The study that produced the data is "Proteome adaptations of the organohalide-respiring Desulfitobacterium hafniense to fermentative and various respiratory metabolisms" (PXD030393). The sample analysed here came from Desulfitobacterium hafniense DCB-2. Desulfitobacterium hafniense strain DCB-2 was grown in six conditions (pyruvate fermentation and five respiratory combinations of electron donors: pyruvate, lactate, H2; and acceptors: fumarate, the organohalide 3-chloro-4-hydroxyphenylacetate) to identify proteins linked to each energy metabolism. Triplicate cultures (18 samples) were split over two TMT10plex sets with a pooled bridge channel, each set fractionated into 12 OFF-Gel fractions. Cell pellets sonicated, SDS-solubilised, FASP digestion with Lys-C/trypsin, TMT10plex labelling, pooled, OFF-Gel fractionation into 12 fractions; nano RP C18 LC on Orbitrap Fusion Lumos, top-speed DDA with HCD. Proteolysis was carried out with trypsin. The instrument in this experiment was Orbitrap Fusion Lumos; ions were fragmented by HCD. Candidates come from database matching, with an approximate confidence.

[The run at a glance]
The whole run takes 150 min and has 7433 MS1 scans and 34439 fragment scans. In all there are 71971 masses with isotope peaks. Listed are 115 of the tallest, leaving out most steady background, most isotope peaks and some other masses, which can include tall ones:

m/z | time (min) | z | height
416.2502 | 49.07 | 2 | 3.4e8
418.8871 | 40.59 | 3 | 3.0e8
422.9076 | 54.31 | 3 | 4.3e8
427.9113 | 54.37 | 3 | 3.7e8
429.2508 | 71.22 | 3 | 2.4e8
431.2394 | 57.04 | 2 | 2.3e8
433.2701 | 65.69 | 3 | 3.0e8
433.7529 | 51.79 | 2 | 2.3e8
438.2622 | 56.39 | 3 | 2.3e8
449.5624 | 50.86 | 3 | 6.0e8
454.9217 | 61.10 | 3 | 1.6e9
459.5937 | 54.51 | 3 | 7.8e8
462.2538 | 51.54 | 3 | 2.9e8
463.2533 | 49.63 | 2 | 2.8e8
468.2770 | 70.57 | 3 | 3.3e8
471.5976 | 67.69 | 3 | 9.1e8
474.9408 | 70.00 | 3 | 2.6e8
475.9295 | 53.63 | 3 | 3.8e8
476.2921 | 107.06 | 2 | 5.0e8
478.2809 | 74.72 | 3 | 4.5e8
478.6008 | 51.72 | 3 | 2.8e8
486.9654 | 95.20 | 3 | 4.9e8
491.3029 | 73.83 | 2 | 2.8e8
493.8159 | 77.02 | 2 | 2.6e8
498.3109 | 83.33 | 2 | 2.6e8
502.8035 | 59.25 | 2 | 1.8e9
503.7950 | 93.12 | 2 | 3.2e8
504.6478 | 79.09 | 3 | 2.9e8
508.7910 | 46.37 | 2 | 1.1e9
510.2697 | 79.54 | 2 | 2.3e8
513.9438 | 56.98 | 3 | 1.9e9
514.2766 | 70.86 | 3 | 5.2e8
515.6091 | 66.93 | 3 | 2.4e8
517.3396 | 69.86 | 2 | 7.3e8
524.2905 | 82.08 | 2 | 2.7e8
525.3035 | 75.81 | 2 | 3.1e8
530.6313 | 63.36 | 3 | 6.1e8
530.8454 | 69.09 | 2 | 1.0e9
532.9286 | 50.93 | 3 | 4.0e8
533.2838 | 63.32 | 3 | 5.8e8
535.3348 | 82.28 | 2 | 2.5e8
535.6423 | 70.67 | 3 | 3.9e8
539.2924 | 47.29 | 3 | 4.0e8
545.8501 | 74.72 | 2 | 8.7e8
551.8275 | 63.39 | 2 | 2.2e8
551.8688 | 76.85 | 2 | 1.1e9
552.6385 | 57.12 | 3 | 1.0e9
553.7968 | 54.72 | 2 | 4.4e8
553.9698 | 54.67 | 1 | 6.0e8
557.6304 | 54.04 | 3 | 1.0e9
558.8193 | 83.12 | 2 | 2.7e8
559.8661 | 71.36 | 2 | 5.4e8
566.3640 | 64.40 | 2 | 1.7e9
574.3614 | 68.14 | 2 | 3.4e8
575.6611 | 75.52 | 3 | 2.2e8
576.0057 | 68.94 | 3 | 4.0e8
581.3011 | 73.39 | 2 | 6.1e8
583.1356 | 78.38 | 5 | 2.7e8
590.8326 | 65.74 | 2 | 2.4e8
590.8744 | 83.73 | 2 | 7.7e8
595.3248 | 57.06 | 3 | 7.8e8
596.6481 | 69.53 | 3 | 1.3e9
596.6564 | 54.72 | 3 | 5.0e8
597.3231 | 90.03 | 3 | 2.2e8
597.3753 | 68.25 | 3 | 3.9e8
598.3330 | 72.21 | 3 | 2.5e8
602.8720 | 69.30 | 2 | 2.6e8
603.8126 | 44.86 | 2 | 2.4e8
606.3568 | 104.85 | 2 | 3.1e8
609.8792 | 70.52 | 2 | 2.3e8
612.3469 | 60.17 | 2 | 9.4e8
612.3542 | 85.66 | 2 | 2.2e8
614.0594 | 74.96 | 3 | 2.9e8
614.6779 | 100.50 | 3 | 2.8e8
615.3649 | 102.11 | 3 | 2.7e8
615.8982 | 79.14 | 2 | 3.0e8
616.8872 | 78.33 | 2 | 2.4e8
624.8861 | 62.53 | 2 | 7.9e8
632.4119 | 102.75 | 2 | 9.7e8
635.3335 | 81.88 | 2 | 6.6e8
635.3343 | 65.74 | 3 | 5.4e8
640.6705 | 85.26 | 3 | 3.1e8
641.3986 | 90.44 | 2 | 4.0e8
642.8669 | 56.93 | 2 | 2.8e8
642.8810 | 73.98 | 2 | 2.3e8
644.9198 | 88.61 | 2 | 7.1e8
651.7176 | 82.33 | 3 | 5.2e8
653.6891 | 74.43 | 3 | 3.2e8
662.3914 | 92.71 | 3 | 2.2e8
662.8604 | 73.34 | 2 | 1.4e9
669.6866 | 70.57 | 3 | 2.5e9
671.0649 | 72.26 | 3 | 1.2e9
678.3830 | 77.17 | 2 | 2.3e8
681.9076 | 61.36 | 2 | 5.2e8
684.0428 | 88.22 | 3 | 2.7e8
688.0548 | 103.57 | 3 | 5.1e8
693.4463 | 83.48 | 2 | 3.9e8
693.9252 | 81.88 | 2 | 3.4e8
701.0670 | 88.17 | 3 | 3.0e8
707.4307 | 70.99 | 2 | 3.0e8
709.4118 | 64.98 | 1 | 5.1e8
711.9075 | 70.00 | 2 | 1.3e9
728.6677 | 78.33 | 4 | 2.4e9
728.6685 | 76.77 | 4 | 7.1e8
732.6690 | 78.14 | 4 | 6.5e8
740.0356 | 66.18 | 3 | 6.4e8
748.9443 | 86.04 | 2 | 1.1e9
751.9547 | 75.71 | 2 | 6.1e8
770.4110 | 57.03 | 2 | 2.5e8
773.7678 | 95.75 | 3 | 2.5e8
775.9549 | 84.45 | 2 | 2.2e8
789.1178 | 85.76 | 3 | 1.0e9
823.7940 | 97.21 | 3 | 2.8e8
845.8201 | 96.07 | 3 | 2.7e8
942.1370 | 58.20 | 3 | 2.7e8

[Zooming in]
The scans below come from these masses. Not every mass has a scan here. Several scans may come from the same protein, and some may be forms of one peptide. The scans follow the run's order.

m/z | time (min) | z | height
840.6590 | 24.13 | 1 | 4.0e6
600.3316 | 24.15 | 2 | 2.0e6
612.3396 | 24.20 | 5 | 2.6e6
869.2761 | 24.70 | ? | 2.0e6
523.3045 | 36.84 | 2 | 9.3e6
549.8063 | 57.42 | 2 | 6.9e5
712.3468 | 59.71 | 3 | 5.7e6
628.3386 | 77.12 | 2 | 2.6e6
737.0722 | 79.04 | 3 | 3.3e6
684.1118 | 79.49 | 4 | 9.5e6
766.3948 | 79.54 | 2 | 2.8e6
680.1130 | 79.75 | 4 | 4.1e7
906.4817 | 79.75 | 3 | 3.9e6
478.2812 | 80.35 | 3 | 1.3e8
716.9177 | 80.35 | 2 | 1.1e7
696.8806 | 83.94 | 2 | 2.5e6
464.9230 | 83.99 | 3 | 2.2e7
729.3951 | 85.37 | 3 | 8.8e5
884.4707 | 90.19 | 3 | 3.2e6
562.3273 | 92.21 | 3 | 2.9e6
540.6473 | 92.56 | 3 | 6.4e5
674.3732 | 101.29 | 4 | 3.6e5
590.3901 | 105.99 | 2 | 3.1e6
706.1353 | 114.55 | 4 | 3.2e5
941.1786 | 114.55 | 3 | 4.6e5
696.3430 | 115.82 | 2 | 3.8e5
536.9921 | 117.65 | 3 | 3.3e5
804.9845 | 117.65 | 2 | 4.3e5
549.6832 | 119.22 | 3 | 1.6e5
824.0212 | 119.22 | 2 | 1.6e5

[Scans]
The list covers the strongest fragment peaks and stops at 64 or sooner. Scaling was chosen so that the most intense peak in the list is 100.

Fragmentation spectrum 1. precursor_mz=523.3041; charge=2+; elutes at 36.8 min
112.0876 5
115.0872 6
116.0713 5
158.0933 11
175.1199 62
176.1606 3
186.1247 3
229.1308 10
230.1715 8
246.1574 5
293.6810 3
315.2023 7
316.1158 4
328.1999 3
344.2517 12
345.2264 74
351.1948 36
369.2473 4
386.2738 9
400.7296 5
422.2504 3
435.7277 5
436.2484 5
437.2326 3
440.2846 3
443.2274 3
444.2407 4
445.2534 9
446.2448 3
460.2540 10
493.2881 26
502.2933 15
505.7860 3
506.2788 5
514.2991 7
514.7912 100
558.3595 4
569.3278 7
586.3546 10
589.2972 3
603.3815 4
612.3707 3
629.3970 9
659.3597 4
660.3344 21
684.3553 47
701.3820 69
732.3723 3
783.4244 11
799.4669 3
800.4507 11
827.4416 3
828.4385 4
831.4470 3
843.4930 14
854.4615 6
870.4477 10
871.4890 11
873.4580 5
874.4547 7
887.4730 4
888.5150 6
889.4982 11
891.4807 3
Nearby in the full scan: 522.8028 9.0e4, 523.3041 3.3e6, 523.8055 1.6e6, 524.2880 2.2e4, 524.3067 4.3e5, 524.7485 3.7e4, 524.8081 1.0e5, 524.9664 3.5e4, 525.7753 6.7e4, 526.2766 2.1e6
Top hit: (tmt)-RAEDVAR
Reliability: almost certain
Annotated peaks:
112.0876	immonium R-NH3
158.0933	y1-NH3
175.1199	y1
229.1308	y2-NH3
230.1715	tag ion
246.1574	y2
316.1158	internal-AED
328.1999	y3-NH3
345.2264	y3
351.1948	b4^2+
386.2738	b1
400.7296	b5^2+
436.2484	b6^2+
440.2846	b2-NH3
443.2274	y4-NH3
460.2540	y4
514.2991	p-H2O^2+
514.7912	p-NH3^2+
558.3595	a3
569.3278	b3-NH3
586.3546	b3
589.2972	y5
660.3344	y6
684.3553	b4-NH3
701.3820	b4
783.4244	b5-NH3
800.4507	b5
843.4930	a6
854.4615	b6-NH3
871.4890	b6

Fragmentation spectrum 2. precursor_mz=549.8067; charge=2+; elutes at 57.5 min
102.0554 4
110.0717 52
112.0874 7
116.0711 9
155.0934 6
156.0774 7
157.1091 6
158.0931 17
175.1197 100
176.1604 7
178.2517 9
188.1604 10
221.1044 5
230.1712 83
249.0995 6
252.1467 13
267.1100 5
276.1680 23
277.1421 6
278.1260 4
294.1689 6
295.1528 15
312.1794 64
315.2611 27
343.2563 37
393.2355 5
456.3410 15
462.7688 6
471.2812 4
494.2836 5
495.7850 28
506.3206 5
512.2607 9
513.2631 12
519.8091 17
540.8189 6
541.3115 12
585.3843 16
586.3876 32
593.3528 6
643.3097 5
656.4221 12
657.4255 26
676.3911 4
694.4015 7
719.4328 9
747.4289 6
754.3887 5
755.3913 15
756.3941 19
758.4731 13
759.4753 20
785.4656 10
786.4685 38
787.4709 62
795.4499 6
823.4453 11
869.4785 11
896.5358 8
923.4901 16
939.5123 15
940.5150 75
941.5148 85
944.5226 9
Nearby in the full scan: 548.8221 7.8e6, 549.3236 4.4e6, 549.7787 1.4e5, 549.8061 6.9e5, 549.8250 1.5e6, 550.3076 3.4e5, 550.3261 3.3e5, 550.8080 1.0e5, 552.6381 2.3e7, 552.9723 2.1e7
Top hit: (tmt)-IYSTETR
Reliability: almost certain
Annotated peaks:
102.0554	immonium E
112.0874	immonium R-NH3
157.1091	y1-H2O
158.0931	y1-NH3
175.1197	y1
230.1712	tag ion
276.1680	y2
315.2611	a1
343.2563	b1
506.3206	b2
593.3528	b3
676.3911	b4-H2O
694.4015	b4
795.4499	a5
823.4453	b5
Likely also present: (tmt)-ILEAEHR [z=2] - y2 312.1794, b2 456.3410, y4 512.2607, b3 585.3843, b4 656.4221, y6 754.3887, b5 785.4656

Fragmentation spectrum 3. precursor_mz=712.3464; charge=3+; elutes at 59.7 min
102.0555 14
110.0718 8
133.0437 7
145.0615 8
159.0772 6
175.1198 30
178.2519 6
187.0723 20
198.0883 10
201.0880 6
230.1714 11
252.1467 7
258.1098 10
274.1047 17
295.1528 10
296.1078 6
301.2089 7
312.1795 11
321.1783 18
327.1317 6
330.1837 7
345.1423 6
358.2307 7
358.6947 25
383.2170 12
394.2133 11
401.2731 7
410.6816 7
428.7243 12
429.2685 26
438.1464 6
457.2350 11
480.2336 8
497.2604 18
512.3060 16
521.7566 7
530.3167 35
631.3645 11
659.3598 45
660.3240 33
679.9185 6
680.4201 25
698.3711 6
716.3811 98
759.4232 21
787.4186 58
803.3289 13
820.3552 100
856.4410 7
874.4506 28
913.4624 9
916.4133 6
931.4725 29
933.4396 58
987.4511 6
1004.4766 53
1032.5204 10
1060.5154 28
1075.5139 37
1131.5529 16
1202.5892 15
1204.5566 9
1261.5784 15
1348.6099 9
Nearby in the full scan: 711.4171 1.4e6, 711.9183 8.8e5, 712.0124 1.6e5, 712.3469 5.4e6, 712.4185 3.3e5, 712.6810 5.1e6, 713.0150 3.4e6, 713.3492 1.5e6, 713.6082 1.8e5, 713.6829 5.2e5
Top hit: (tmt)-AGATEGASGEAAIC(cam)YNAHR
Reliability: almost certain
Annotated peaks:
102.0555	immonium E
110.0718	immonium H
133.0437	immonium C(cam)
145.0615	internal-SG
159.0772	internal-AS
175.1198	y1
187.0723	internal-EG
201.0880	internal-EA
230.1714	tag ion
258.1098	internal-EGA
274.1047	internal-SGE
295.1528	y2-NH3
301.2089	b1
312.1795	y2
345.1423	internal-EGAS
358.2307	b2
383.2170	y3
401.2731	a3
410.6816	y6^2+
429.2685	b3
438.1464	internal-C(cam)YN
480.2336	y4-NH3
497.2604	y4
512.3060	b4-H2O
530.3167	b4
631.3645	a5
659.3598	b5
660.3240	y5
698.3711	b6-H2O
716.3811	b6
759.4232	a7
787.4186	b7
803.3289	y6-NH3
820.3552	y6
856.4410	b8-H2O
874.4506	b8
913.4624	b9-H2O
916.4133	y7-NH3
931.4725	b9
933.4396	y7
987.4511	y8-NH3
1004.4766	y8
1032.5204	a10
1060.5154	b10
1075.5139	y9
1131.5529	b11
1202.5892	b12
1204.5566	y10
1261.5784	y11
1348.6099	y12

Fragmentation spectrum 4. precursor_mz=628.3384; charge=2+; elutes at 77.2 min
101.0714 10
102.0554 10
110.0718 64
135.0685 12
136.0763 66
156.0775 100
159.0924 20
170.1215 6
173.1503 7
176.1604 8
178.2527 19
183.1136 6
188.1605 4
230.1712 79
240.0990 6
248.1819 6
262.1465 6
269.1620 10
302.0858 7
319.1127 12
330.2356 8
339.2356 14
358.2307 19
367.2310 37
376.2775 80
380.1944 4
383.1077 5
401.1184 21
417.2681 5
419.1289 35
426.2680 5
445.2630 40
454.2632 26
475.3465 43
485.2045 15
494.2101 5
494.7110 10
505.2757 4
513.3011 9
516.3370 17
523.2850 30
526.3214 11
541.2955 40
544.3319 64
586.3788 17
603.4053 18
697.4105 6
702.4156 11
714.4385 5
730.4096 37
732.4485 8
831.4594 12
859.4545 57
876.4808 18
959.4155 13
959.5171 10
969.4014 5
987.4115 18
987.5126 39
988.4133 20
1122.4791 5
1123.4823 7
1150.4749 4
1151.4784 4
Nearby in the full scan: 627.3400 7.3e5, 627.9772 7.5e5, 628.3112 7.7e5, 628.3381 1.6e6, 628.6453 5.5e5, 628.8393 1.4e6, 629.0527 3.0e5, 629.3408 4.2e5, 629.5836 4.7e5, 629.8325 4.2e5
Top hit: (tmt)-QSVWEQIH
Reliability: almost certain
Annotated peaks:
101.0714	immonium Q
102.0554	immonium E
110.0718	immonium H
156.0775	y1
159.0924	immonium W
230.1712	tag ion
269.1620	y2
330.2356	a1
358.2307	b1
380.1944	y3-NH3
417.2681	a2
445.2630	b2
516.3370	a3
526.3214	b3-H2O
544.3319	b3
702.4156	a4
730.4096	b4
831.4594	a5
859.4545	b5
959.5171	a6
987.5126	b6

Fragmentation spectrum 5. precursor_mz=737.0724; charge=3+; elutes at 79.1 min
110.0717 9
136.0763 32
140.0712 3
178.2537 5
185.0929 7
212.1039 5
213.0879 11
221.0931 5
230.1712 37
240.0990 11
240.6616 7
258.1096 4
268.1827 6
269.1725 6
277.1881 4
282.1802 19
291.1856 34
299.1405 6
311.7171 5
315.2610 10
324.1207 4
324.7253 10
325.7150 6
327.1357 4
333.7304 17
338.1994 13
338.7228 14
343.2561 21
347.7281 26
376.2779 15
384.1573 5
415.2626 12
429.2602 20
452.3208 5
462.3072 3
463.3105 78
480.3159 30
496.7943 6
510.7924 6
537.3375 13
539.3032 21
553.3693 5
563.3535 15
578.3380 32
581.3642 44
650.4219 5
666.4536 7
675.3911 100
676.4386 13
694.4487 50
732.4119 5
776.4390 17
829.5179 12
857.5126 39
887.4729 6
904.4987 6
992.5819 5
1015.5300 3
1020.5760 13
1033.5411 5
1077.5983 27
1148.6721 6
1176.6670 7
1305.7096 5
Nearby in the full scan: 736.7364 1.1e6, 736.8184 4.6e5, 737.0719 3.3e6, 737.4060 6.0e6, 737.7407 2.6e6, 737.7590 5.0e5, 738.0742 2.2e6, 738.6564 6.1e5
Top hit: (tmt)-IHTLYYGVEQTPDSK(tmt)
Reliability: almost certain
Annotated peaks:
110.0717	immonium H
136.0763	immonium Y
185.0929	internal-PD-CO
213.0879	internal-PD
221.0931	internal-YG
230.1712	tag ion
240.0990	internal-EQ-H2O
240.6616	b2^2+
258.1096	internal-EQ
282.1802	b3-H2O^2+
291.1856	b3^2+
299.1405	internal-YY-CO
315.2610	a1
327.1357	internal-YY
338.1994	y4^2+
338.7228	b4-H2O^2+
343.2561	b1
347.7281	b4^2+
376.2779	y1
384.1573	internal-YYG
429.2602	b5^2+
452.3208	a2
462.3072	b2-H2O
463.3105	y2
480.3159	b2
510.7924	b6^2+
539.3032	b7^2+
553.3693	a3
563.3535	b3-H2O
578.3380	y3
581.3642	b3
666.4536	a4
675.3911	y4
676.4386	b4-H2O
694.4487	b4
776.4390	y5
829.5179	a5
857.5126	b5
887.4729	y6-NH3
904.4987	y6
992.5819	a6
1015.5300	y7-H2O
1020.5760	b6
1033.5411	y7
1077.5983	b7
1148.6721	a8
1176.6670	b8
1305.7096	b9

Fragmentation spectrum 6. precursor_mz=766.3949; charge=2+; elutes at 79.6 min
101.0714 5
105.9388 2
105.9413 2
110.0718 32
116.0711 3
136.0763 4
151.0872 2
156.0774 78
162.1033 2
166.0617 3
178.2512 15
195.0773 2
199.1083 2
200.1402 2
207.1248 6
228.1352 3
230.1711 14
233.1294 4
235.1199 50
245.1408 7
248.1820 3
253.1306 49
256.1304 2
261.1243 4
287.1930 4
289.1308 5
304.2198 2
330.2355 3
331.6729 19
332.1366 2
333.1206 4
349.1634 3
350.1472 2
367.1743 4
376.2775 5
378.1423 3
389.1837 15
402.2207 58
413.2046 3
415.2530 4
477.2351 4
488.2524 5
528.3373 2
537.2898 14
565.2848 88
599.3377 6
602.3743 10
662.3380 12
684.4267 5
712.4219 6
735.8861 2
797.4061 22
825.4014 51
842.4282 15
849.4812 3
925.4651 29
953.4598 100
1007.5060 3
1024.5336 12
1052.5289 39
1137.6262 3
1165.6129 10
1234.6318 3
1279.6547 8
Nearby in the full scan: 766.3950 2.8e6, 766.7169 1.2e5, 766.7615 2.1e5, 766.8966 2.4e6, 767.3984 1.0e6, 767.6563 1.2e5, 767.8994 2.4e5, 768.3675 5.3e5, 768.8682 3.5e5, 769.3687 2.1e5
Top hit: (tmt)-GDYPYQVINPH
Reliability: about even
Alternative assignments: (tmt)-GDYPYQVLNPH, about even
The I/L forms fit the peaks equally well.
Annotated peaks (top candidate):
101.0714	immonium Q
110.0718	immonium H
136.0763	immonium Y
156.0774	y1
200.1402	internal-QV-CO
228.1352	internal-QV
230.1711	tag ion
233.1294	internal-YP-CO
235.1199	y2-H2O
253.1306	y2
261.1243	internal-YP
287.1930	b1
349.1634	y3-H2O
350.1472	y3-NH3
367.1743	y3
389.1837	internal-PYQ
402.2207	b2
488.2524	internal-PYQV
537.2898	a3
565.2848	b3
662.3380	b4
797.4061	a5
825.4014	b5
925.4651	a6
953.4598	b6
1024.5336	a7
1052.5289	b7
1137.6262	a8
1165.6129	b8
1279.6547	b9

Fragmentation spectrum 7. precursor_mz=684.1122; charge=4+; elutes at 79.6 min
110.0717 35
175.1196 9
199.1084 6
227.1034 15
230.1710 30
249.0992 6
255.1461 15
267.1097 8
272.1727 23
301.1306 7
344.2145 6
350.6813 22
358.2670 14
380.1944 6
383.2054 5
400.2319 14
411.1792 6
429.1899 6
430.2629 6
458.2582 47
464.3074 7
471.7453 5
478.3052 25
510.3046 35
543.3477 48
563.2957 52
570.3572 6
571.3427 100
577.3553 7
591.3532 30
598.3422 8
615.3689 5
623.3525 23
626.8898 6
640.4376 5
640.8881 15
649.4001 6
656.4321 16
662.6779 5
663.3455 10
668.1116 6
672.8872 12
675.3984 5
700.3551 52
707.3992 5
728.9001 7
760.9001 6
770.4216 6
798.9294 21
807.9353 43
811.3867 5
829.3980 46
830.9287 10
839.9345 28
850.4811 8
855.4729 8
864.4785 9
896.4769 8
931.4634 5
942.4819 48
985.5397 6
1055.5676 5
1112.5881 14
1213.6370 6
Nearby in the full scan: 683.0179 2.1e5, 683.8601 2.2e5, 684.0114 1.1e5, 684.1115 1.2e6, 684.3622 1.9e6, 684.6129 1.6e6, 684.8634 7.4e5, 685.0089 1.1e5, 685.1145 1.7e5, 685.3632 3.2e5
Top hit: (tmt)-M(ox)VGEK(tmt)P(ox)EVC(cam)TGILEHYQPR
Reliability: about even
Annotated peaks:
110.0717	immonium H
175.1196	y1
230.1710	tag ion
249.0992	internal-EH-H2O
255.1461	y2-NH3
267.1097	internal-EH
272.1727	y2
301.1306	internal-HY
350.6813	y5^2+
380.1944	internal-LEH
383.2054	y3-NH3
400.2319	y3
429.1899	internal-HYQ
471.7453	y7^2+
510.3046	b5^2+
563.2957	y4
598.3422	b4-CH4SO
668.1116	p-CH4SO^4+
700.3551	y5
760.9001	b9^2+
811.3867	y6-H2O
829.3980	y6
830.9287	b11-H2O^2+
839.9345	b11^2+
896.4769	b12^2+
942.4819	y7
1055.5676	y8
1112.5881	y9
1213.6370	y10

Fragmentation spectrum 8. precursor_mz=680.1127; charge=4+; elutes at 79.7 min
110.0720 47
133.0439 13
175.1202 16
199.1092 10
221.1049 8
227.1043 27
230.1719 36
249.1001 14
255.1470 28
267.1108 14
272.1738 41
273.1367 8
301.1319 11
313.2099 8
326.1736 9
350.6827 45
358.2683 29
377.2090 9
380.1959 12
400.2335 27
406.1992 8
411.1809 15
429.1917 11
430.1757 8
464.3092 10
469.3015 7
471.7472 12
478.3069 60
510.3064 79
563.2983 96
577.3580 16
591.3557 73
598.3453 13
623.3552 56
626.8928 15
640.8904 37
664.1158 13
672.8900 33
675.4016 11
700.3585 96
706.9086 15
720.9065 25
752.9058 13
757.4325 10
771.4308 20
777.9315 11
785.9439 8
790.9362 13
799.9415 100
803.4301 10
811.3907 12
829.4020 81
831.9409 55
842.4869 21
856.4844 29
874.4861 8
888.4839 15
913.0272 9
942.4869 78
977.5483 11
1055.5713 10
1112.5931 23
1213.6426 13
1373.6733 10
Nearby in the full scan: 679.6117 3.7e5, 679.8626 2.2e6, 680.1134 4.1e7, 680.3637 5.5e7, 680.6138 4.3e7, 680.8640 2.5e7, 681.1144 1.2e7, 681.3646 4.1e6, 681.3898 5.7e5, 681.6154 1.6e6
Top hit: (tmt)-M(ox)VGEK(tmt)PEVC(cam)TGILEHYQPR
Reliability: almost certain
Annotated peaks:
110.0720	immonium H
133.0439	immonium C(cam)
175.1202	y1
199.1092	internal-PE-CO
227.1043	internal-PE
230.1719	tag ion
249.1001	internal-EH-H2O
255.1470	y2-NH3
267.1108	internal-EH
272.1738	y2
273.1367	internal-HY-CO
301.1319	internal-HY
326.1736	internal-PEV
350.6827	y5^2+
377.2090	b1
380.1959	internal-LEH
400.2335	y3
406.1992	y6-H2O^2+
429.1917	internal-HYQ
430.1757	internal-EHY
469.3015	b3-CH4SO
471.7472	y7^2+
510.3064	b5^2+
563.2983	y4
598.3453	b4-CH4SO
623.3552	b7^2+
664.1158	p-CH4SO^4+
672.8900	b8^2+
700.3585	y5
752.9058	b9^2+
803.4301	b10^2+
811.3907	y6-H2O
829.4020	y6
831.9409	b11^2+
888.4839	b12^2+
942.4869	y7
1055.5713	y8
1112.5931	y9
1213.6426	y10
1373.6733	y11

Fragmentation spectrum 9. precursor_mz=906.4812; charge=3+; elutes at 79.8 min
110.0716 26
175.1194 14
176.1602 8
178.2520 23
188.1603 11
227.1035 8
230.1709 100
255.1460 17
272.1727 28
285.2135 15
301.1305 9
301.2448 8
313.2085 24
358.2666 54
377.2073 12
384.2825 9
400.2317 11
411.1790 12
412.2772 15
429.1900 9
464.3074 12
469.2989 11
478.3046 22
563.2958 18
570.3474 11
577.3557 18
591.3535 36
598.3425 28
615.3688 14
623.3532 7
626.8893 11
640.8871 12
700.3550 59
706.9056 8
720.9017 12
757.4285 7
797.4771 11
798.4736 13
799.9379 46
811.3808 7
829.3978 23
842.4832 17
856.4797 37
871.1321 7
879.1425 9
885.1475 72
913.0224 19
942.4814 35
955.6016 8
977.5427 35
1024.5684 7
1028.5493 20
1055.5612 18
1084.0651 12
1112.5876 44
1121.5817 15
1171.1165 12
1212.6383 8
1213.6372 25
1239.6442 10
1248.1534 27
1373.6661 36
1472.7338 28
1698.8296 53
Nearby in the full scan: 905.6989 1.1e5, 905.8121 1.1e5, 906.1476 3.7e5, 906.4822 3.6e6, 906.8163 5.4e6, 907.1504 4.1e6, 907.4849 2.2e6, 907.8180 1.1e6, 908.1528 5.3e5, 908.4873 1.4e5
Same neutral mass as scan 8, in a different charge state and at about the same time. Recurring here: that scan's y4, y5, y6, y7, y8, y9, y10 and y11.
Top hit: (tmt)-M(ox)VGEK(tmt)PEVC(cam)TGILEHYQPR
Reliability: almost certain
Annotated peaks:
110.0716	immonium H
175.1194	y1
230.1709	tag ion
255.1460	y2-NH3
272.1727	y2
377.2073	b1
400.2317	y3
412.2772	b2-CH4SO
429.1900	internal-HYQ
469.2989	b3-CH4SO
563.2958	y4
598.3425	b4-CH4SO
623.3532	b7^2+
700.3550	y5
811.3808	y6-H2O
829.3978	y6
885.1475	p-CH4SO^3+
942.4814	y7
955.6016	b5-CH4SO
1028.5493	y15^2+
1055.5612	y8
1084.0651	y16-H2O^2+
1112.5876	y9
1121.5817	y17^2+
1171.1165	y18^2+
1213.6372	y10
1373.6661	y11
1472.7338	y12
1698.8296	y14

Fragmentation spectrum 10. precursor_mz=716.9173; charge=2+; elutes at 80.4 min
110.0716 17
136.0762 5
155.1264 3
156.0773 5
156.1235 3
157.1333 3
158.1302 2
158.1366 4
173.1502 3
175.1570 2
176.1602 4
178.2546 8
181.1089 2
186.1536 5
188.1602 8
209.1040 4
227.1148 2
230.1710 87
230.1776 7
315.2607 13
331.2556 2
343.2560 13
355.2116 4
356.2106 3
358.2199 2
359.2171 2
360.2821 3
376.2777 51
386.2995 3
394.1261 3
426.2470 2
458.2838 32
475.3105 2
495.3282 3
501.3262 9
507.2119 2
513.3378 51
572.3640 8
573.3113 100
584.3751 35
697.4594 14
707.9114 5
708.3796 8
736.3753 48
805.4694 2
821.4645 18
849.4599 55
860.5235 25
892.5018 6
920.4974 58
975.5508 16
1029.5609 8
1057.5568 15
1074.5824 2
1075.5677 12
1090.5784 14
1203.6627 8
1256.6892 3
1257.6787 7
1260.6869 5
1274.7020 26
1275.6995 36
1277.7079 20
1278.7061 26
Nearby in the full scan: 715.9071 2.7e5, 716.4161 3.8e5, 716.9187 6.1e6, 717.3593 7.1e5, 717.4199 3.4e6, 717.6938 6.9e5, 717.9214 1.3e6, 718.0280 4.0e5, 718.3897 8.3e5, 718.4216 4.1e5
Top hit: (tmt)-LDDYLAHK(tmt)
Reliability: almost certain
Annotated peaks:
110.0716	immonium H
136.0762	immonium Y
181.1089	internal-AH-CO
209.1040	internal-AH
230.1710	tag ion
315.2607	a1
343.2560	b1
376.2777	y1
394.1261	internal-DDY
458.2838	b2
495.3282	y2-H2O
507.2119	internal-DDYL
513.3378	y2
573.3113	b3
584.3751	y3
697.4594	y4
707.9114	p-H2O^2+
708.3796	a4
736.3753	b4
821.4645	a5
849.4599	b5
860.5235	y5
892.5018	a6
920.4974	b6
975.5508	y6
1029.5609	a7
1057.5568	b7
1090.5784	y7

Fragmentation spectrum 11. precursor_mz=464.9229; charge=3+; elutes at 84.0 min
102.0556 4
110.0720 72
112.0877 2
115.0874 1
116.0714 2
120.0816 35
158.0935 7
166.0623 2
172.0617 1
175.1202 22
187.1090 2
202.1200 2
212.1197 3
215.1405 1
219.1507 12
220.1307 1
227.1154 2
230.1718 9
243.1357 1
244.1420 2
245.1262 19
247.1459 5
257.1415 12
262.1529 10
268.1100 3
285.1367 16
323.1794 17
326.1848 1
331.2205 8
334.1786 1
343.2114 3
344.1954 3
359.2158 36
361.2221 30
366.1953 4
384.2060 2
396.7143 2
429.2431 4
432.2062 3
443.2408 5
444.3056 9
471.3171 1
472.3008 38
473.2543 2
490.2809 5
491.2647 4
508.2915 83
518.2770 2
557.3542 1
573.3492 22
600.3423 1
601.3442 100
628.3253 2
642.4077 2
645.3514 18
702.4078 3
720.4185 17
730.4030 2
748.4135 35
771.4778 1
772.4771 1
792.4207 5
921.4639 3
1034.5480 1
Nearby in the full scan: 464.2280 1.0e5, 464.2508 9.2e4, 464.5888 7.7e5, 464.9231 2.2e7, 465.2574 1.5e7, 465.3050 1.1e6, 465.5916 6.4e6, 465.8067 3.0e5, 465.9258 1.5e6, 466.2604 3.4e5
Top hit: (tmt)-ELEFHFVSR
Reliability: almost certain
Annotated peaks:
102.0556	immonium E
110.0720	immonium H
112.0877	immonium R-NH3
120.0816	immonium F
158.0935	y1-NH3
175.1202	y1
187.1090	internal-VS
215.1405	internal-LE-CO
219.1507	internal-FV-CO
230.1718	tag ion
243.1357	internal-LE
244.1420	y2-H2O
245.1262	y2-NH3
247.1459	internal-FV
257.1415	internal-FH-CO
262.1529	y2
285.1367	internal-FH
323.1794	y5^2+
331.2205	a1
334.1786	internal-FVS
343.2114	y3-H2O
344.1954	y3-NH3
359.2158	b1
361.2221	y3
384.2060	internal-HFV
396.7143	y6^2+
432.2062	internal-FHF
443.2408	b5^2+
444.3056	a2
472.3008	b2
490.2809	y4-H2O
491.2647	y4-NH3
508.2915	y4
573.3492	a3
601.3442	b3
628.3253	y5-NH3
645.3514	y5
720.4185	a4
730.4030	b4-H2O
748.4135	b4
792.4207	y6
921.4639	y7
1034.5480	y8

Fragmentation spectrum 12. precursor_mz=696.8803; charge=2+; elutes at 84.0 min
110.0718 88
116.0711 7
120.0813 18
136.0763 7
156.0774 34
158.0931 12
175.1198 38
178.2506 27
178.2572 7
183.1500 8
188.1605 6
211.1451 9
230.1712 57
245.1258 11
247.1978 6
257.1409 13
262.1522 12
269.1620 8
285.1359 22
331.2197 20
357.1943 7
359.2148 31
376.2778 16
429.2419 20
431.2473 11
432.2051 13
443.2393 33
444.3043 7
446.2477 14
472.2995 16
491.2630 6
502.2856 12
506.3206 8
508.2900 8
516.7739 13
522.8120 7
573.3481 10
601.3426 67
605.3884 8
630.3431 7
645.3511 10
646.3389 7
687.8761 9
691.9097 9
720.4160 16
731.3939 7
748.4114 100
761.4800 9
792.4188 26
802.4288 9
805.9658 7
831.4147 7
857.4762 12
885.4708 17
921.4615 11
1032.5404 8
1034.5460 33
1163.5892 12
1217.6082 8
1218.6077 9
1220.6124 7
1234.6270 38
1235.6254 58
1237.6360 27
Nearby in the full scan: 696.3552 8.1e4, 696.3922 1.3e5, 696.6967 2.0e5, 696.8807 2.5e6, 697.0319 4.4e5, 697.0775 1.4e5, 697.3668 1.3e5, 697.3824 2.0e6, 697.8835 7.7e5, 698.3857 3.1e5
The same neutral mass as scan 11, at another charge and at about the same time. Shared peaks include that scan's b5^2+, y1, y2, y4, y5, y6, y7 and y8.
Top hit: (tmt)-ELEFHFVSR
Reliability: almost certain
Annotated peaks:
110.0718	immonium H
120.0813	immonium F
158.0931	y1-NH3
175.1198	y1
230.1712	tag ion
245.1258	y2-NH3
257.1409	internal-FH-CO
262.1522	y2
285.1359	internal-FH
331.2197	a1
359.2148	b1
432.2051	internal-FHF
443.2393	b5^2+
444.3043	a2
472.2995	b2
491.2630	y4-NH3
508.2900	y4
516.7739	b6^2+
573.3481	a3
601.3426	b3
645.3511	y5
687.8761	p-H2O^2+
720.4160	a4
748.4114	b4
792.4188	y6
857.4762	a5
885.4708	b5
921.4615	y7
1032.5404	b6
1034.5460	y8

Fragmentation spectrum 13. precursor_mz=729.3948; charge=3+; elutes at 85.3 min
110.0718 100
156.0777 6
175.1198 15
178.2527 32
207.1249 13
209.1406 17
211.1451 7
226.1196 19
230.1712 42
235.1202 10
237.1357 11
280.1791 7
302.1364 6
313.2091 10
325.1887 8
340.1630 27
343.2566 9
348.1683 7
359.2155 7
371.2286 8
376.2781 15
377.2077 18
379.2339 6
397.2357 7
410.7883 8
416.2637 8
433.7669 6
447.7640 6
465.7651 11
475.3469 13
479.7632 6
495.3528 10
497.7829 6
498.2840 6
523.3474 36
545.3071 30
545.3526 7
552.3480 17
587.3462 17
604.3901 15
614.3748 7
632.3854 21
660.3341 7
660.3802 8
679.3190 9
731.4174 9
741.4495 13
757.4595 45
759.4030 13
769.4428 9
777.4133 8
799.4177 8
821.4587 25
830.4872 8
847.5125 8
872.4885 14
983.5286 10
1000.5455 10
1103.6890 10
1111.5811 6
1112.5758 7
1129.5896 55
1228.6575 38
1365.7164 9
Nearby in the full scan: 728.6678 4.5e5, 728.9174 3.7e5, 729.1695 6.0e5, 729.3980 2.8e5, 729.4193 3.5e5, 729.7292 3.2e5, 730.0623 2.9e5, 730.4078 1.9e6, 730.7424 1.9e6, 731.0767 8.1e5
Top hit: (tmt)-M(ox)PLPHHVEQLVDEVAAR
Reliability: almost certain
Annotated peaks:
110.0718	immonium H
175.1198	y1
207.1249	internal-PH-CO
209.1406	internal-HV-CO
211.1451	internal-PL
230.1712	tag ion
235.1202	internal-PH
237.1357	internal-HV
377.2077	b1
416.2637	y4
479.7632	b6^2+
523.3474	b3-CH4SO
545.3071	y5
587.3462	b3
660.3341	y6
757.4595	b5-CH4SO
759.4030	y7
821.4587	b5
872.4885	y8
983.5286	y9-NH3
1000.5455	y9
1111.5811	y10-H2O
1112.5758	y10-H2O M+1
1129.5896	y10
1228.6575	y11
1365.7164	y12
Likely also present: (tmt)-LTTSHPQVTAELVSDPADSK(tmt)K(tmt) [z=4] - y1 376.2781, b3 545.3526, b4 632.3854, b5 769.4428, y6 1103.6890

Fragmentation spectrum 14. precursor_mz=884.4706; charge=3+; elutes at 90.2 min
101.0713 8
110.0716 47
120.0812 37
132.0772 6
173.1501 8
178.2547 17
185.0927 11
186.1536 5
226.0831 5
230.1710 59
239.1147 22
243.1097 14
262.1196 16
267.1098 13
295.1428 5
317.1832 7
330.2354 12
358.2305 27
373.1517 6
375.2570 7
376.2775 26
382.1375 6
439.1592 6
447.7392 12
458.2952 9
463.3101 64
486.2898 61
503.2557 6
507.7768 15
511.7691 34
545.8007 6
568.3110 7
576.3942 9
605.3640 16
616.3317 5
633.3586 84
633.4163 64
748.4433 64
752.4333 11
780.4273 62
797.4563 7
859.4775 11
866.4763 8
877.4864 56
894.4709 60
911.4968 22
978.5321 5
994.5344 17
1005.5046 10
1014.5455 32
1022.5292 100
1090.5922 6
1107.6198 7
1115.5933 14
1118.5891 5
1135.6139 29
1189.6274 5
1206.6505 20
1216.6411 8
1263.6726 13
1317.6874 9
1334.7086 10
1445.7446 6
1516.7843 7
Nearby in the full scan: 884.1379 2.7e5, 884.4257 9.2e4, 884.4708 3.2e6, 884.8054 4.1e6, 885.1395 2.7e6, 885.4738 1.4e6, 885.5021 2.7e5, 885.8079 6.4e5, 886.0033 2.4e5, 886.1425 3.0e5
Top hit: (tmt)-QQFFNQIAGATTTHEDGISK(tmt)
Reliability: almost certain
Annotated peaks:
101.0713	immonium Q
110.0716	immonium H
120.0812	immonium F
230.1710	tag ion
239.1147	internal-TH
243.1097	internal-NQ
262.1196	internal-FN
267.1098	internal-HE
295.1428	internal-FF
330.2354	a1
358.2305	b1
376.2775	y1
382.1375	internal-HED
439.1592	internal-HEDG
458.2952	a2
463.3101	y2
486.2898	b2
507.7768	y7^2+
576.3942	y3
605.3640	a3
616.3317	b3-NH3
633.3586	b3
633.4163	y4
748.4433	y5
752.4333	a4
780.4273	b4
859.4775	y6-H2O
866.4763	a5
877.4864	y6
894.4709	b5
994.5344	a6
1005.5046	b6-NH3
1014.5455	y7
1022.5292	b6
1107.6198	a7
1115.5933	y8
1118.5891	b7-NH3
1135.6139	b7
1189.6274	b8-NH3
1206.6505	b8
1216.6411	y9
1263.6726	b9
1317.6874	y10
1334.7086	b10
1445.7446	y12
1516.7843	y13

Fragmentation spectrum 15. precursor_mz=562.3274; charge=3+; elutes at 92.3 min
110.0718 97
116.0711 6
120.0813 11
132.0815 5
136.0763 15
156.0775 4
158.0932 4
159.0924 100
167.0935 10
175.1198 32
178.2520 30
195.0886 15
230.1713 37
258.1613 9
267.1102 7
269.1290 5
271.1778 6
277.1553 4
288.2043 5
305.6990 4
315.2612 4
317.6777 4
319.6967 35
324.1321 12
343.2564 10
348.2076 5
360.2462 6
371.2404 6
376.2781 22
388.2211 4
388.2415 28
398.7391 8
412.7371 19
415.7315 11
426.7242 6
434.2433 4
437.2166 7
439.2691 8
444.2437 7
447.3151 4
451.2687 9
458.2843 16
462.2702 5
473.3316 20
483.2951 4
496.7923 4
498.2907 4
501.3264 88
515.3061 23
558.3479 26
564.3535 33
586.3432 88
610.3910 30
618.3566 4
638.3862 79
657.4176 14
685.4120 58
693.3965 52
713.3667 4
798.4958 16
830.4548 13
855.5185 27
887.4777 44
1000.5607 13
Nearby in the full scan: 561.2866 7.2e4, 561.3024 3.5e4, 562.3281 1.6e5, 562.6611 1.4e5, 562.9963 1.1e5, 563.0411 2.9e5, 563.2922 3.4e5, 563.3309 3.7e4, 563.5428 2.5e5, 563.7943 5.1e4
Top hit: (tmt)-IDGAVLGHEIYLR
Reliability: almost certain
Annotated peaks:
110.0718	immonium H
136.0763	immonium Y
158.0932	y1-NH3
167.0935	internal-GH-CO
175.1198	y1
195.0886	internal-GH
230.1713	tag ion
267.1102	internal-HE
271.1778	y2-NH3
277.1553	internal-IY
288.2043	y2
315.2612	a1
324.1321	internal-GHE
343.2564	b1
415.7315	y6^2+
434.2433	y3-NH3
437.2166	internal-LGHE
444.2437	y7^2+
451.2687	y3
458.2843	b2
496.7923	b8^2+
515.3061	b3
558.3479	a4
564.3535	y4
586.3432	b4
657.4176	a5
685.4120	b5
693.3965	y5
798.4958	b6
830.4548	y6
855.5185	b7
887.4777	y7
1000.5607	y8

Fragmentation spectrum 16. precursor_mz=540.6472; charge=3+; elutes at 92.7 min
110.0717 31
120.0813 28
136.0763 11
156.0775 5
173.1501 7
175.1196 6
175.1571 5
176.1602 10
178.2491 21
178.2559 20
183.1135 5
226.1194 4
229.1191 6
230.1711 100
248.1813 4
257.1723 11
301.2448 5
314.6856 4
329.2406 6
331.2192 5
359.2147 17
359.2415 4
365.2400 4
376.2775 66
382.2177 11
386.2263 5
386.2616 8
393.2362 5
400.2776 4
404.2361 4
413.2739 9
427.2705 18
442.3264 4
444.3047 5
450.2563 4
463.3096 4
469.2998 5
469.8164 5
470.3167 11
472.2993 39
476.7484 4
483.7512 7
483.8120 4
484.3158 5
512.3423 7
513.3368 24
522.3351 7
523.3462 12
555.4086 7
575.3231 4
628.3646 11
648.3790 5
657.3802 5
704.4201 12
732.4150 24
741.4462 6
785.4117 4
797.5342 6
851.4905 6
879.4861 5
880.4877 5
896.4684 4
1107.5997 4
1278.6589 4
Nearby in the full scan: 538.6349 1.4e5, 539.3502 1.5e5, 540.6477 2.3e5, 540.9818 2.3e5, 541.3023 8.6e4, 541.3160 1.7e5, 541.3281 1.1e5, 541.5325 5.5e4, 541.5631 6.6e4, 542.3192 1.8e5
Top hit: (tmt)-EIPYFLDHK(tmt)
Reliability: almost certain
Annotated peaks:
110.0717	immonium H
120.0813	immonium F
136.0763	immonium Y
229.1191	internal-LD
230.1711	tag ion
257.1723	y2^2+
314.6856	y3^2+
331.2192	a1
359.2147	b1
376.2775	y1
444.3047	a2
472.2993	b2
513.3368	y2
628.3646	y3
704.4201	a4
732.4150	b4
741.4462	y4
851.4905	a5
879.4861	b5
880.4877	b5 M+1
1107.5997	b7

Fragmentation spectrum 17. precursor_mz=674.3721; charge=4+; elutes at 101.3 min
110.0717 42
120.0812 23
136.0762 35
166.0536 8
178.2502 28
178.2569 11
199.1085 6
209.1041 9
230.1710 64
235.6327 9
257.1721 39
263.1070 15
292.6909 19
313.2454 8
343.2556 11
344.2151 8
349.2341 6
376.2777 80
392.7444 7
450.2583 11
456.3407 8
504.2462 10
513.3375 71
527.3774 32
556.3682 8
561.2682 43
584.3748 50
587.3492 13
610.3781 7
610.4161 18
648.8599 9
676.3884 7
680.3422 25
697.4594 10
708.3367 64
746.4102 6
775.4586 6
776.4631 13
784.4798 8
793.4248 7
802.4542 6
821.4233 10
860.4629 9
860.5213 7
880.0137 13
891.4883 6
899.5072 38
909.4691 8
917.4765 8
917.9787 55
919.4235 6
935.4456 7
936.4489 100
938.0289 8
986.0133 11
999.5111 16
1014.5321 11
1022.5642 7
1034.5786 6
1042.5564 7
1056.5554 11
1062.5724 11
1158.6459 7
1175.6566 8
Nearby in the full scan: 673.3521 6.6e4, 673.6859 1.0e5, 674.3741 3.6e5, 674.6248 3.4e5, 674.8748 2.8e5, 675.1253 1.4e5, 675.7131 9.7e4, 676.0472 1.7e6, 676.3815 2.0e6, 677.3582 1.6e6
Compared with scan 10, the neutral mass is about 1261.64 Da heavier. The peaks in common include that scan's y1, y2, y3, y4 and y5.
Top hit: (tmt)-NC(cam)GFIDPTK(tmt)LDDYLAHK(tmt)
Reliability: almost certain
Annotated peaks:
110.0717	immonium H
120.0812	immonium F
136.0762	immonium Y
199.1085	internal-PT
209.1041	internal-AH
230.1710	tag ion
257.1721	y2^2+
292.6909	y3^2+
344.2151	b1
349.2341	y4^2+
376.2777	y1
504.2462	b2
513.3375	y2
556.3682	internal-PTK(tmt)
561.2682	b3
584.3748	y3
680.3422	a4
697.4594	y4
708.3367	b4
746.4102	b9^2+
784.4798	internal-PTK(tmt)LD
793.4248	a5
821.4233	b5
860.4629	b11^2+
860.5213	y5
880.0137	y11^2+
899.5072	internal-PTK(tmt)LDD
909.4691	b12-NH3^2+
917.9787	b12^2+
919.4235	b6-NH3
936.4489	b6
999.5111	b13^2+

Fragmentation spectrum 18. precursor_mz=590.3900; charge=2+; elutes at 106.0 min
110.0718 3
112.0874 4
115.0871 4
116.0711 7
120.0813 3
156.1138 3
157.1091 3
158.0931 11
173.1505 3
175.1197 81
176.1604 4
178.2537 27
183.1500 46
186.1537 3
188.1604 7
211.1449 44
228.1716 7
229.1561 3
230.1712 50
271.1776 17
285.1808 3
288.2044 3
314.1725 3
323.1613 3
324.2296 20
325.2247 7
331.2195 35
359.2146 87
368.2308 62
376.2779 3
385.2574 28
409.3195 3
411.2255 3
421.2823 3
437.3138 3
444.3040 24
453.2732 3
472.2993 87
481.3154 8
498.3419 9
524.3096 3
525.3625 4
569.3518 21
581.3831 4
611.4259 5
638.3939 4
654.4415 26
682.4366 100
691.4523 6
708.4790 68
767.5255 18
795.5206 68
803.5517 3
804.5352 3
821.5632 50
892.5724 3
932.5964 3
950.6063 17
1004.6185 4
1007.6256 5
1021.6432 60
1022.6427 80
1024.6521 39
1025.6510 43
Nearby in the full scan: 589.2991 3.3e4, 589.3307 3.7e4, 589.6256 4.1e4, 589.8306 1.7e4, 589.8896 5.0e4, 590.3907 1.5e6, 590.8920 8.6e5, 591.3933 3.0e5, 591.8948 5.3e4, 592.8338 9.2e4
Top hit: (tmt)-ELPLLPLR
Reliability: almost certain
Annotated peaks:
112.0874	immonium R-NH3
157.1091	y1-H2O
158.0931	y1-NH3
175.1197	y1
183.1500	internal-LP-CO
211.1449	internal-LP
230.1712	tag ion
271.1776	y2-NH3
288.2044	y2
324.2296	internal-LPL
331.2195	a1
359.2146	b1
368.2308	y3-NH3
385.2574	y3
421.2823	internal-PLLP
437.3138	internal-LPLL
444.3040	a2
472.2993	b2
481.3154	y4-NH3
498.3419	y4
569.3518	b3
581.3831	p-H2O^2+
611.4259	y5
654.4415	a4
682.4366	b4
691.4523	y6-NH3
708.4790	y6
767.5255	a5
795.5206	b5
804.5352	y7-NH3
821.5632	y7
892.5724	b6

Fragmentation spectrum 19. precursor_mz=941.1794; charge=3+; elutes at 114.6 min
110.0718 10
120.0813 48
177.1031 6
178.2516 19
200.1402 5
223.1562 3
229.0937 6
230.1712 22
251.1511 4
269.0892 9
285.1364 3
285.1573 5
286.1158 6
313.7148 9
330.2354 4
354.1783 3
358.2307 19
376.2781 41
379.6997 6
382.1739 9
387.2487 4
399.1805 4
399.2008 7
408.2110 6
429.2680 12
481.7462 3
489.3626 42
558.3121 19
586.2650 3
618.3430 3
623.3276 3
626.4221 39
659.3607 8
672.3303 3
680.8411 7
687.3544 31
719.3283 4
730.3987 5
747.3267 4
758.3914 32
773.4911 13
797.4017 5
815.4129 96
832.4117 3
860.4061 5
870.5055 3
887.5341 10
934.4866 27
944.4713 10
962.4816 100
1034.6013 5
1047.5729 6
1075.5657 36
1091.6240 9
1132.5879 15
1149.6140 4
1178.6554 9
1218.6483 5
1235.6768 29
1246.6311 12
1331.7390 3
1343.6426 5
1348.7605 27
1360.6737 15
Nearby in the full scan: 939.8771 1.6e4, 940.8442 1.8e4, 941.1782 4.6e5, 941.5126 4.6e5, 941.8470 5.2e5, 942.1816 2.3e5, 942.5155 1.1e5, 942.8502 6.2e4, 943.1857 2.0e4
Top hit: (tmt)-QAEEAGFLGNNILGSGFNFHLK(tmt)
Reliability: almost certain
Annotated peaks:
110.0718	immonium H
120.0813	immonium F
223.1562	internal-HL-CO
229.0937	internal-NN
230.1712	tag ion
251.1511	internal-HL
285.1364	internal-FH
285.1573	internal-LGN
286.1158	internal-GNN
313.7148	y3^2+
330.2354	a1
358.2307	b1
376.2781	y1
387.2487	y4^2+
399.1805	internal-NFH
399.2008	internal-LGNN
429.2680	b2
489.3626	y2
558.3121	b3
618.3430	y9^2+
626.4221	y3
659.3607	a4
687.3544	b4
730.3987	a5
758.3914	b5
773.4911	y4
797.4017	b6-H2O
815.4129	b6
870.5055	y5-NH3
887.5341	y5
934.4866	a7
944.4713	b7-H2O
962.4816	b7
1034.6013	y6
1047.5729	a8
1075.5657	b8
1091.6240	y7
1132.5879	b9
1178.6554	y8
1218.6483	y9-NH3
1235.6768	y9
1246.6311	b10
1331.7390	y10-NH3
1343.6426	b11-NH3
1348.7605	y10
1360.6737	b11

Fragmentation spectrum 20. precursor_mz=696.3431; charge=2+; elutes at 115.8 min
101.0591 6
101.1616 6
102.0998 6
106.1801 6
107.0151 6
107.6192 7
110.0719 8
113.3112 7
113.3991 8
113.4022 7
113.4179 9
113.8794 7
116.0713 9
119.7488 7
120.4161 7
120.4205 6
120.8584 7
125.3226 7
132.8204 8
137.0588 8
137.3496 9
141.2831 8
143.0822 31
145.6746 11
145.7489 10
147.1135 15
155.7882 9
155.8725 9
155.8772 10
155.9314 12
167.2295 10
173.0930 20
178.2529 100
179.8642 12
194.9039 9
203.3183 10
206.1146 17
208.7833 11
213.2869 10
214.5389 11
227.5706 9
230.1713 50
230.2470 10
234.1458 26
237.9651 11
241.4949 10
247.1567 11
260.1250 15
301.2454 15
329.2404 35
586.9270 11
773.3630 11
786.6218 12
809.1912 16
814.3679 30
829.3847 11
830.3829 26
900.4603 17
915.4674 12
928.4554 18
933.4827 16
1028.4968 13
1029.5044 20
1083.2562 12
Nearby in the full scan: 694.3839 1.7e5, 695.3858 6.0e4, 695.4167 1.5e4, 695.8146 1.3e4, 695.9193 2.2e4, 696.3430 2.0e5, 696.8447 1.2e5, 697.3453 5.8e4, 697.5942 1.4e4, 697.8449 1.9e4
Top hit: no confident match

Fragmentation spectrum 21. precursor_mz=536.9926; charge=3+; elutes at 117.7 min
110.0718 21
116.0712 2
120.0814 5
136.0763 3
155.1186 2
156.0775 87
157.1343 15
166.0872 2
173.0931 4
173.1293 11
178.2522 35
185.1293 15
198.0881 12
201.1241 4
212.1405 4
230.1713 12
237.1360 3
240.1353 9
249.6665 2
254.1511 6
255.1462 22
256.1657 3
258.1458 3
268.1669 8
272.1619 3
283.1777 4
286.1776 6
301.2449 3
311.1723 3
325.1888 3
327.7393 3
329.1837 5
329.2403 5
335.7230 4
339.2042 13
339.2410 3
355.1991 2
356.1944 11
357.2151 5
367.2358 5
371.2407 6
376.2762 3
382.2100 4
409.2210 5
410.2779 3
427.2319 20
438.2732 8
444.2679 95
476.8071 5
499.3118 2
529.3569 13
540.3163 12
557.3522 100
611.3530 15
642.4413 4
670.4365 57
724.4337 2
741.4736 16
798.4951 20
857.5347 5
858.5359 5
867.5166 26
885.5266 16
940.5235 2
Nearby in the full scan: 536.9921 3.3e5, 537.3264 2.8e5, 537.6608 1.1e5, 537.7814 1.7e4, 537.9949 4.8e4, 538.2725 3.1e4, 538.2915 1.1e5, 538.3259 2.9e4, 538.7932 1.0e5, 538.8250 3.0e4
Top hit: (tmt)-VDIIAGSLAIATVH
Reliability: almost certain
Annotated peaks:
110.0718	immonium H
156.0775	y1
157.1343	internal-IA-CO
173.0931	internal-AT
173.1293	internal-SL-CO
185.1293	internal-IA
201.1241	internal-SL
230.1713	tag ion
237.1360	y2-H2O
240.1353	internal-GSL-H2O
254.1511	internal-SLA-H2O
255.1462	y2
256.1657	internal-AIA
258.1458	internal-GSL
268.1669	internal-IAT-H2O
272.1619	internal-SLA
286.1776	internal-IAT
301.2449	a1
329.1837	internal-IAGS
329.2403	b1
356.1944	y3
357.2151	internal-AIAT
409.2210	y4-H2O
427.2319	y4
444.2679	b2
529.3569	a3
540.3163	y5
557.3522	b3
611.3530	y6
642.4413	a4
670.4365	b4
724.4337	y7
741.4736	b5
798.4951	b6
857.5347	a7
867.5166	b7-H2O
885.5266	b7

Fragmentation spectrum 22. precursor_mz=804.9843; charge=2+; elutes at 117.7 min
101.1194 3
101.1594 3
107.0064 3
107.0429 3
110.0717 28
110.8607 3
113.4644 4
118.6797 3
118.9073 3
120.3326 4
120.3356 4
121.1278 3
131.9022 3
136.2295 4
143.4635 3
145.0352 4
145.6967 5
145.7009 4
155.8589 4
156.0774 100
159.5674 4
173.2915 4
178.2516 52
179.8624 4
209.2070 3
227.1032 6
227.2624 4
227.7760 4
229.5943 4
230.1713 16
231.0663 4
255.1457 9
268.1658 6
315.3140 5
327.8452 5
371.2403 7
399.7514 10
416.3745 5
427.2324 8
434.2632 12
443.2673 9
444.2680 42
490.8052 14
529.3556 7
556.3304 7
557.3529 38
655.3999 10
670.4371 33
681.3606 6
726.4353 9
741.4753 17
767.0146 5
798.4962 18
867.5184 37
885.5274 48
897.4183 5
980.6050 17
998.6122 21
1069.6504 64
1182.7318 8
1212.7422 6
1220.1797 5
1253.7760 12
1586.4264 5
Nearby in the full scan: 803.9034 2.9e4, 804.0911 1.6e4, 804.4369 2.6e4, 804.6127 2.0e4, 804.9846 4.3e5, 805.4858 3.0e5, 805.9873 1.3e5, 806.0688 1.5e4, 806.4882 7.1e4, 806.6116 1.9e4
Same neutral mass as scan 21, in a different charge state and at about the same time. The peaks in common include that scan's b3, b4, b5, b6, b7, y1, y2 and y4.
Top hit: (tmt)-VDIIAGSLAIATVH
Reliability: almost certain
Annotated peaks:
110.0717	immonium H
156.0774	y1
230.1713	tag ion
255.1457	y2
427.2324	y4
444.2680	b2
529.3556	a3
557.3529	b3
670.4371	b4
741.4753	b5
798.4962	b6
867.5184	b7-H2O
885.5274	b7
980.6050	b8-H2O
998.6122	b8
1069.6504	b9
1182.7318	b10
1253.7760	b11

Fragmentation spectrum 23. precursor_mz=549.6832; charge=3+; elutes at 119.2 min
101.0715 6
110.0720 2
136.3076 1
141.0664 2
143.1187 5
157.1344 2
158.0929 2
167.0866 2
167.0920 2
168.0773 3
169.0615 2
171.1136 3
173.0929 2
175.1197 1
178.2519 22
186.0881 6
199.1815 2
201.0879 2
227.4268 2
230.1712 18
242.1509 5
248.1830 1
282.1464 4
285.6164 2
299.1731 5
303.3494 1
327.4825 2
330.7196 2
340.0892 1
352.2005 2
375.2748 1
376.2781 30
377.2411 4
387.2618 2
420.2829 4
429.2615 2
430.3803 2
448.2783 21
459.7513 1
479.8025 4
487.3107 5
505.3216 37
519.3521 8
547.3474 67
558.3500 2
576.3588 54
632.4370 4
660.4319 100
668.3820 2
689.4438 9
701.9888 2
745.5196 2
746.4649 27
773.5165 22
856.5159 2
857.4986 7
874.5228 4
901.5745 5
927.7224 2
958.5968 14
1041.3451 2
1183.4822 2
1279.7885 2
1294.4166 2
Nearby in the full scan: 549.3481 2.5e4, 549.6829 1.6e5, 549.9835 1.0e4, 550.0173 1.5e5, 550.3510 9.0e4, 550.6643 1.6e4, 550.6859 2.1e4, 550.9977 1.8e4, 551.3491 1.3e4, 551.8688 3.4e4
Top hit: (tmt)-FAVLIQGLAEK(tmt)
Reliability: almost certain
Annotated peaks:
101.0715	immonium Q
143.1187	internal-AV-CO
158.0929	internal-QG-CO
171.1136	internal-AV
173.0929	internal-AE-CO
186.0881	internal-QG
201.0879	internal-AE
230.1712	tag ion
242.1509	internal-IQ
299.1731	internal-IQG
376.2781	y1
377.2411	b1
420.2829	a2
448.2783	b2
487.3107	y2-H2O
505.3216	y2
519.3521	a3
547.3474	b3
558.3500	y3-H2O
576.3588	y3
632.4370	a4
660.4319	b4
689.4438	y4
745.5196	a5
746.4649	y5
773.5165	b5
856.5159	y6-H2O
857.4986	y6-NH3
874.5228	y6
901.5745	b6
958.5968	b7

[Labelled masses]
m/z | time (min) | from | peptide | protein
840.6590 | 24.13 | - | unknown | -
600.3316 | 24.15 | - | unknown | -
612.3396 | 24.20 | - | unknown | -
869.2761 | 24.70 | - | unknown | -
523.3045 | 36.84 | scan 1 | (tmt)-RAEDVAR | rpsE
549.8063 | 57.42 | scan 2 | (tmt)-IYSTETR | murT
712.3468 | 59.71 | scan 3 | (tmt)-AGATEGASGEAAIC(cam)YNAHR | DUF3842 family protein (B8FQW2)
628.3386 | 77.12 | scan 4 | (tmt)-QSVWEQIH | glyS
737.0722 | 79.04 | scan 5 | (tmt)-IHTLYYGVEQTPDSK(tmt) | murT
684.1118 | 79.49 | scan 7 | (tmt)-M(ox)VGEK(tmt)P(ox)EVC(cam)TGILEHYQPR (only a guess) | glyS, if the peptide is right
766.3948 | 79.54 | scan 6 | (tmt)-GDYPYQVINPH (I or L uncertain) | Molybdopterin oxidoreductase (B8FR75)
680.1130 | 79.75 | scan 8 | (tmt)-M(ox)VGEK(tmt)PEVC(cam)TGILEHYQPR | glyS
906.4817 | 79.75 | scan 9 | (tmt)-M(ox)VGEK(tmt)PEVC(cam)TGILEHYQPR | glyS
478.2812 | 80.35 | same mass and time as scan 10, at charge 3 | (tmt)-LDDYLAHK(tmt) | NADH dehydrogenase (Quinone) (B8FNS8)
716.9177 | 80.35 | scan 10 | (tmt)-LDDYLAHK(tmt) | NADH dehydrogenase (Quinone) (B8FNS8)
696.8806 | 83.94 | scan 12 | (tmt)-ELEFHFVSR | lon
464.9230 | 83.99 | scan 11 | (tmt)-ELEFHFVSR | lon
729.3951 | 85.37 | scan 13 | (tmt)-M(ox)PLPHHVEQLVDEVAAR | DUF3842 family protein (B8FQW2)
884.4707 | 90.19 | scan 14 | (tmt)-QQFFNQIAGATTTHEDGISK(tmt) | Molybdopterin oxidoreductase (B8FR75)
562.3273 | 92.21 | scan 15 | (tmt)-IDGAVLGHEIYLR | addB
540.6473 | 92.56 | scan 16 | (tmt)-EIPYFLDHK(tmt) | addB
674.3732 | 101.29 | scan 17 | (tmt)-NC(cam)GFIDPTK(tmt)LDDYLAHK(tmt) | NADH dehydrogenase (Quinone) (B8FNS8)
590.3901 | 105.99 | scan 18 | (tmt)-ELPLLPLR | lon
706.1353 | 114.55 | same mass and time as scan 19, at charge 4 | (tmt)-QAEEAGFLGNNILGSGFNFHLK(tmt) | NADH dehydrogenase (Quinone) (B8FNS8)
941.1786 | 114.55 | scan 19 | (tmt)-QAEEAGFLGNNILGSGFNFHLK(tmt) | NADH dehydrogenase (Quinone) (B8FNS8)
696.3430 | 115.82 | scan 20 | unknown | -
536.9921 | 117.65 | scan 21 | (tmt)-VDIIAGSLAIATVH | DUF3842 family protein (B8FQW2)
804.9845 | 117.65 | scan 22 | (tmt)-VDIIAGSLAIATVH | DUF3842 family protein (B8FQW2)
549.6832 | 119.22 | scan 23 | (tmt)-FAVLIQGLAEK(tmt) | glyS
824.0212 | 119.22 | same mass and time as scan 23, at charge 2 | (tmt)-FAVLIQGLAEK(tmt) | glyS

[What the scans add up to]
- Scans 2 and 5: 2 peptides of Lipid II isoglutaminyl synthase (glutamine-hydrolyzing) subunit MurT (murT, B8G283). These scans cover residues 195-216 of its 476 residues.
- Scans 3, 13, 21 and 22: 3 peptides of DUF3842 family protein (Dhaf_3632, B8FQW2). These scans cover residues 46-78 and 117-133 of its 136 residues.
- Scans 4, 8, 9 and 23: 3 peptides of Glycine--tRNA ligase beta subunit (glyS, B8FUJ0). These scans cover residues 53-63, 221-228 and 419-437 of its 690 residues. Scan 7 may belong here too.
- Scans 6 and 14: 2 peptides of Molybdopterin oxidoreductase (Dhaf_1950, B8FR75). These scans cover residues 583-602 and 718-728 of its 858 residues.
- Scans 10, 17 and 19: 3 peptides of NADH dehydrogenase (Quinone) (Dhaf_1397, B8FNS8). These scans cover residues 123-139 and 253-274 of its 597 residues.
- Scans 11, 12 and 18: 2 peptides of Lon protease (lon, B8FVH1). These scans cover residues 6-13 and 751-759 of its 804 residues.
- Scans 15 and 16: 2 peptides of ATP-dependent helicase/deoxyribonuclease subunit B (addB, B8FXD8). These scans cover residues 367-375 and 931-943 of its 1218 residues.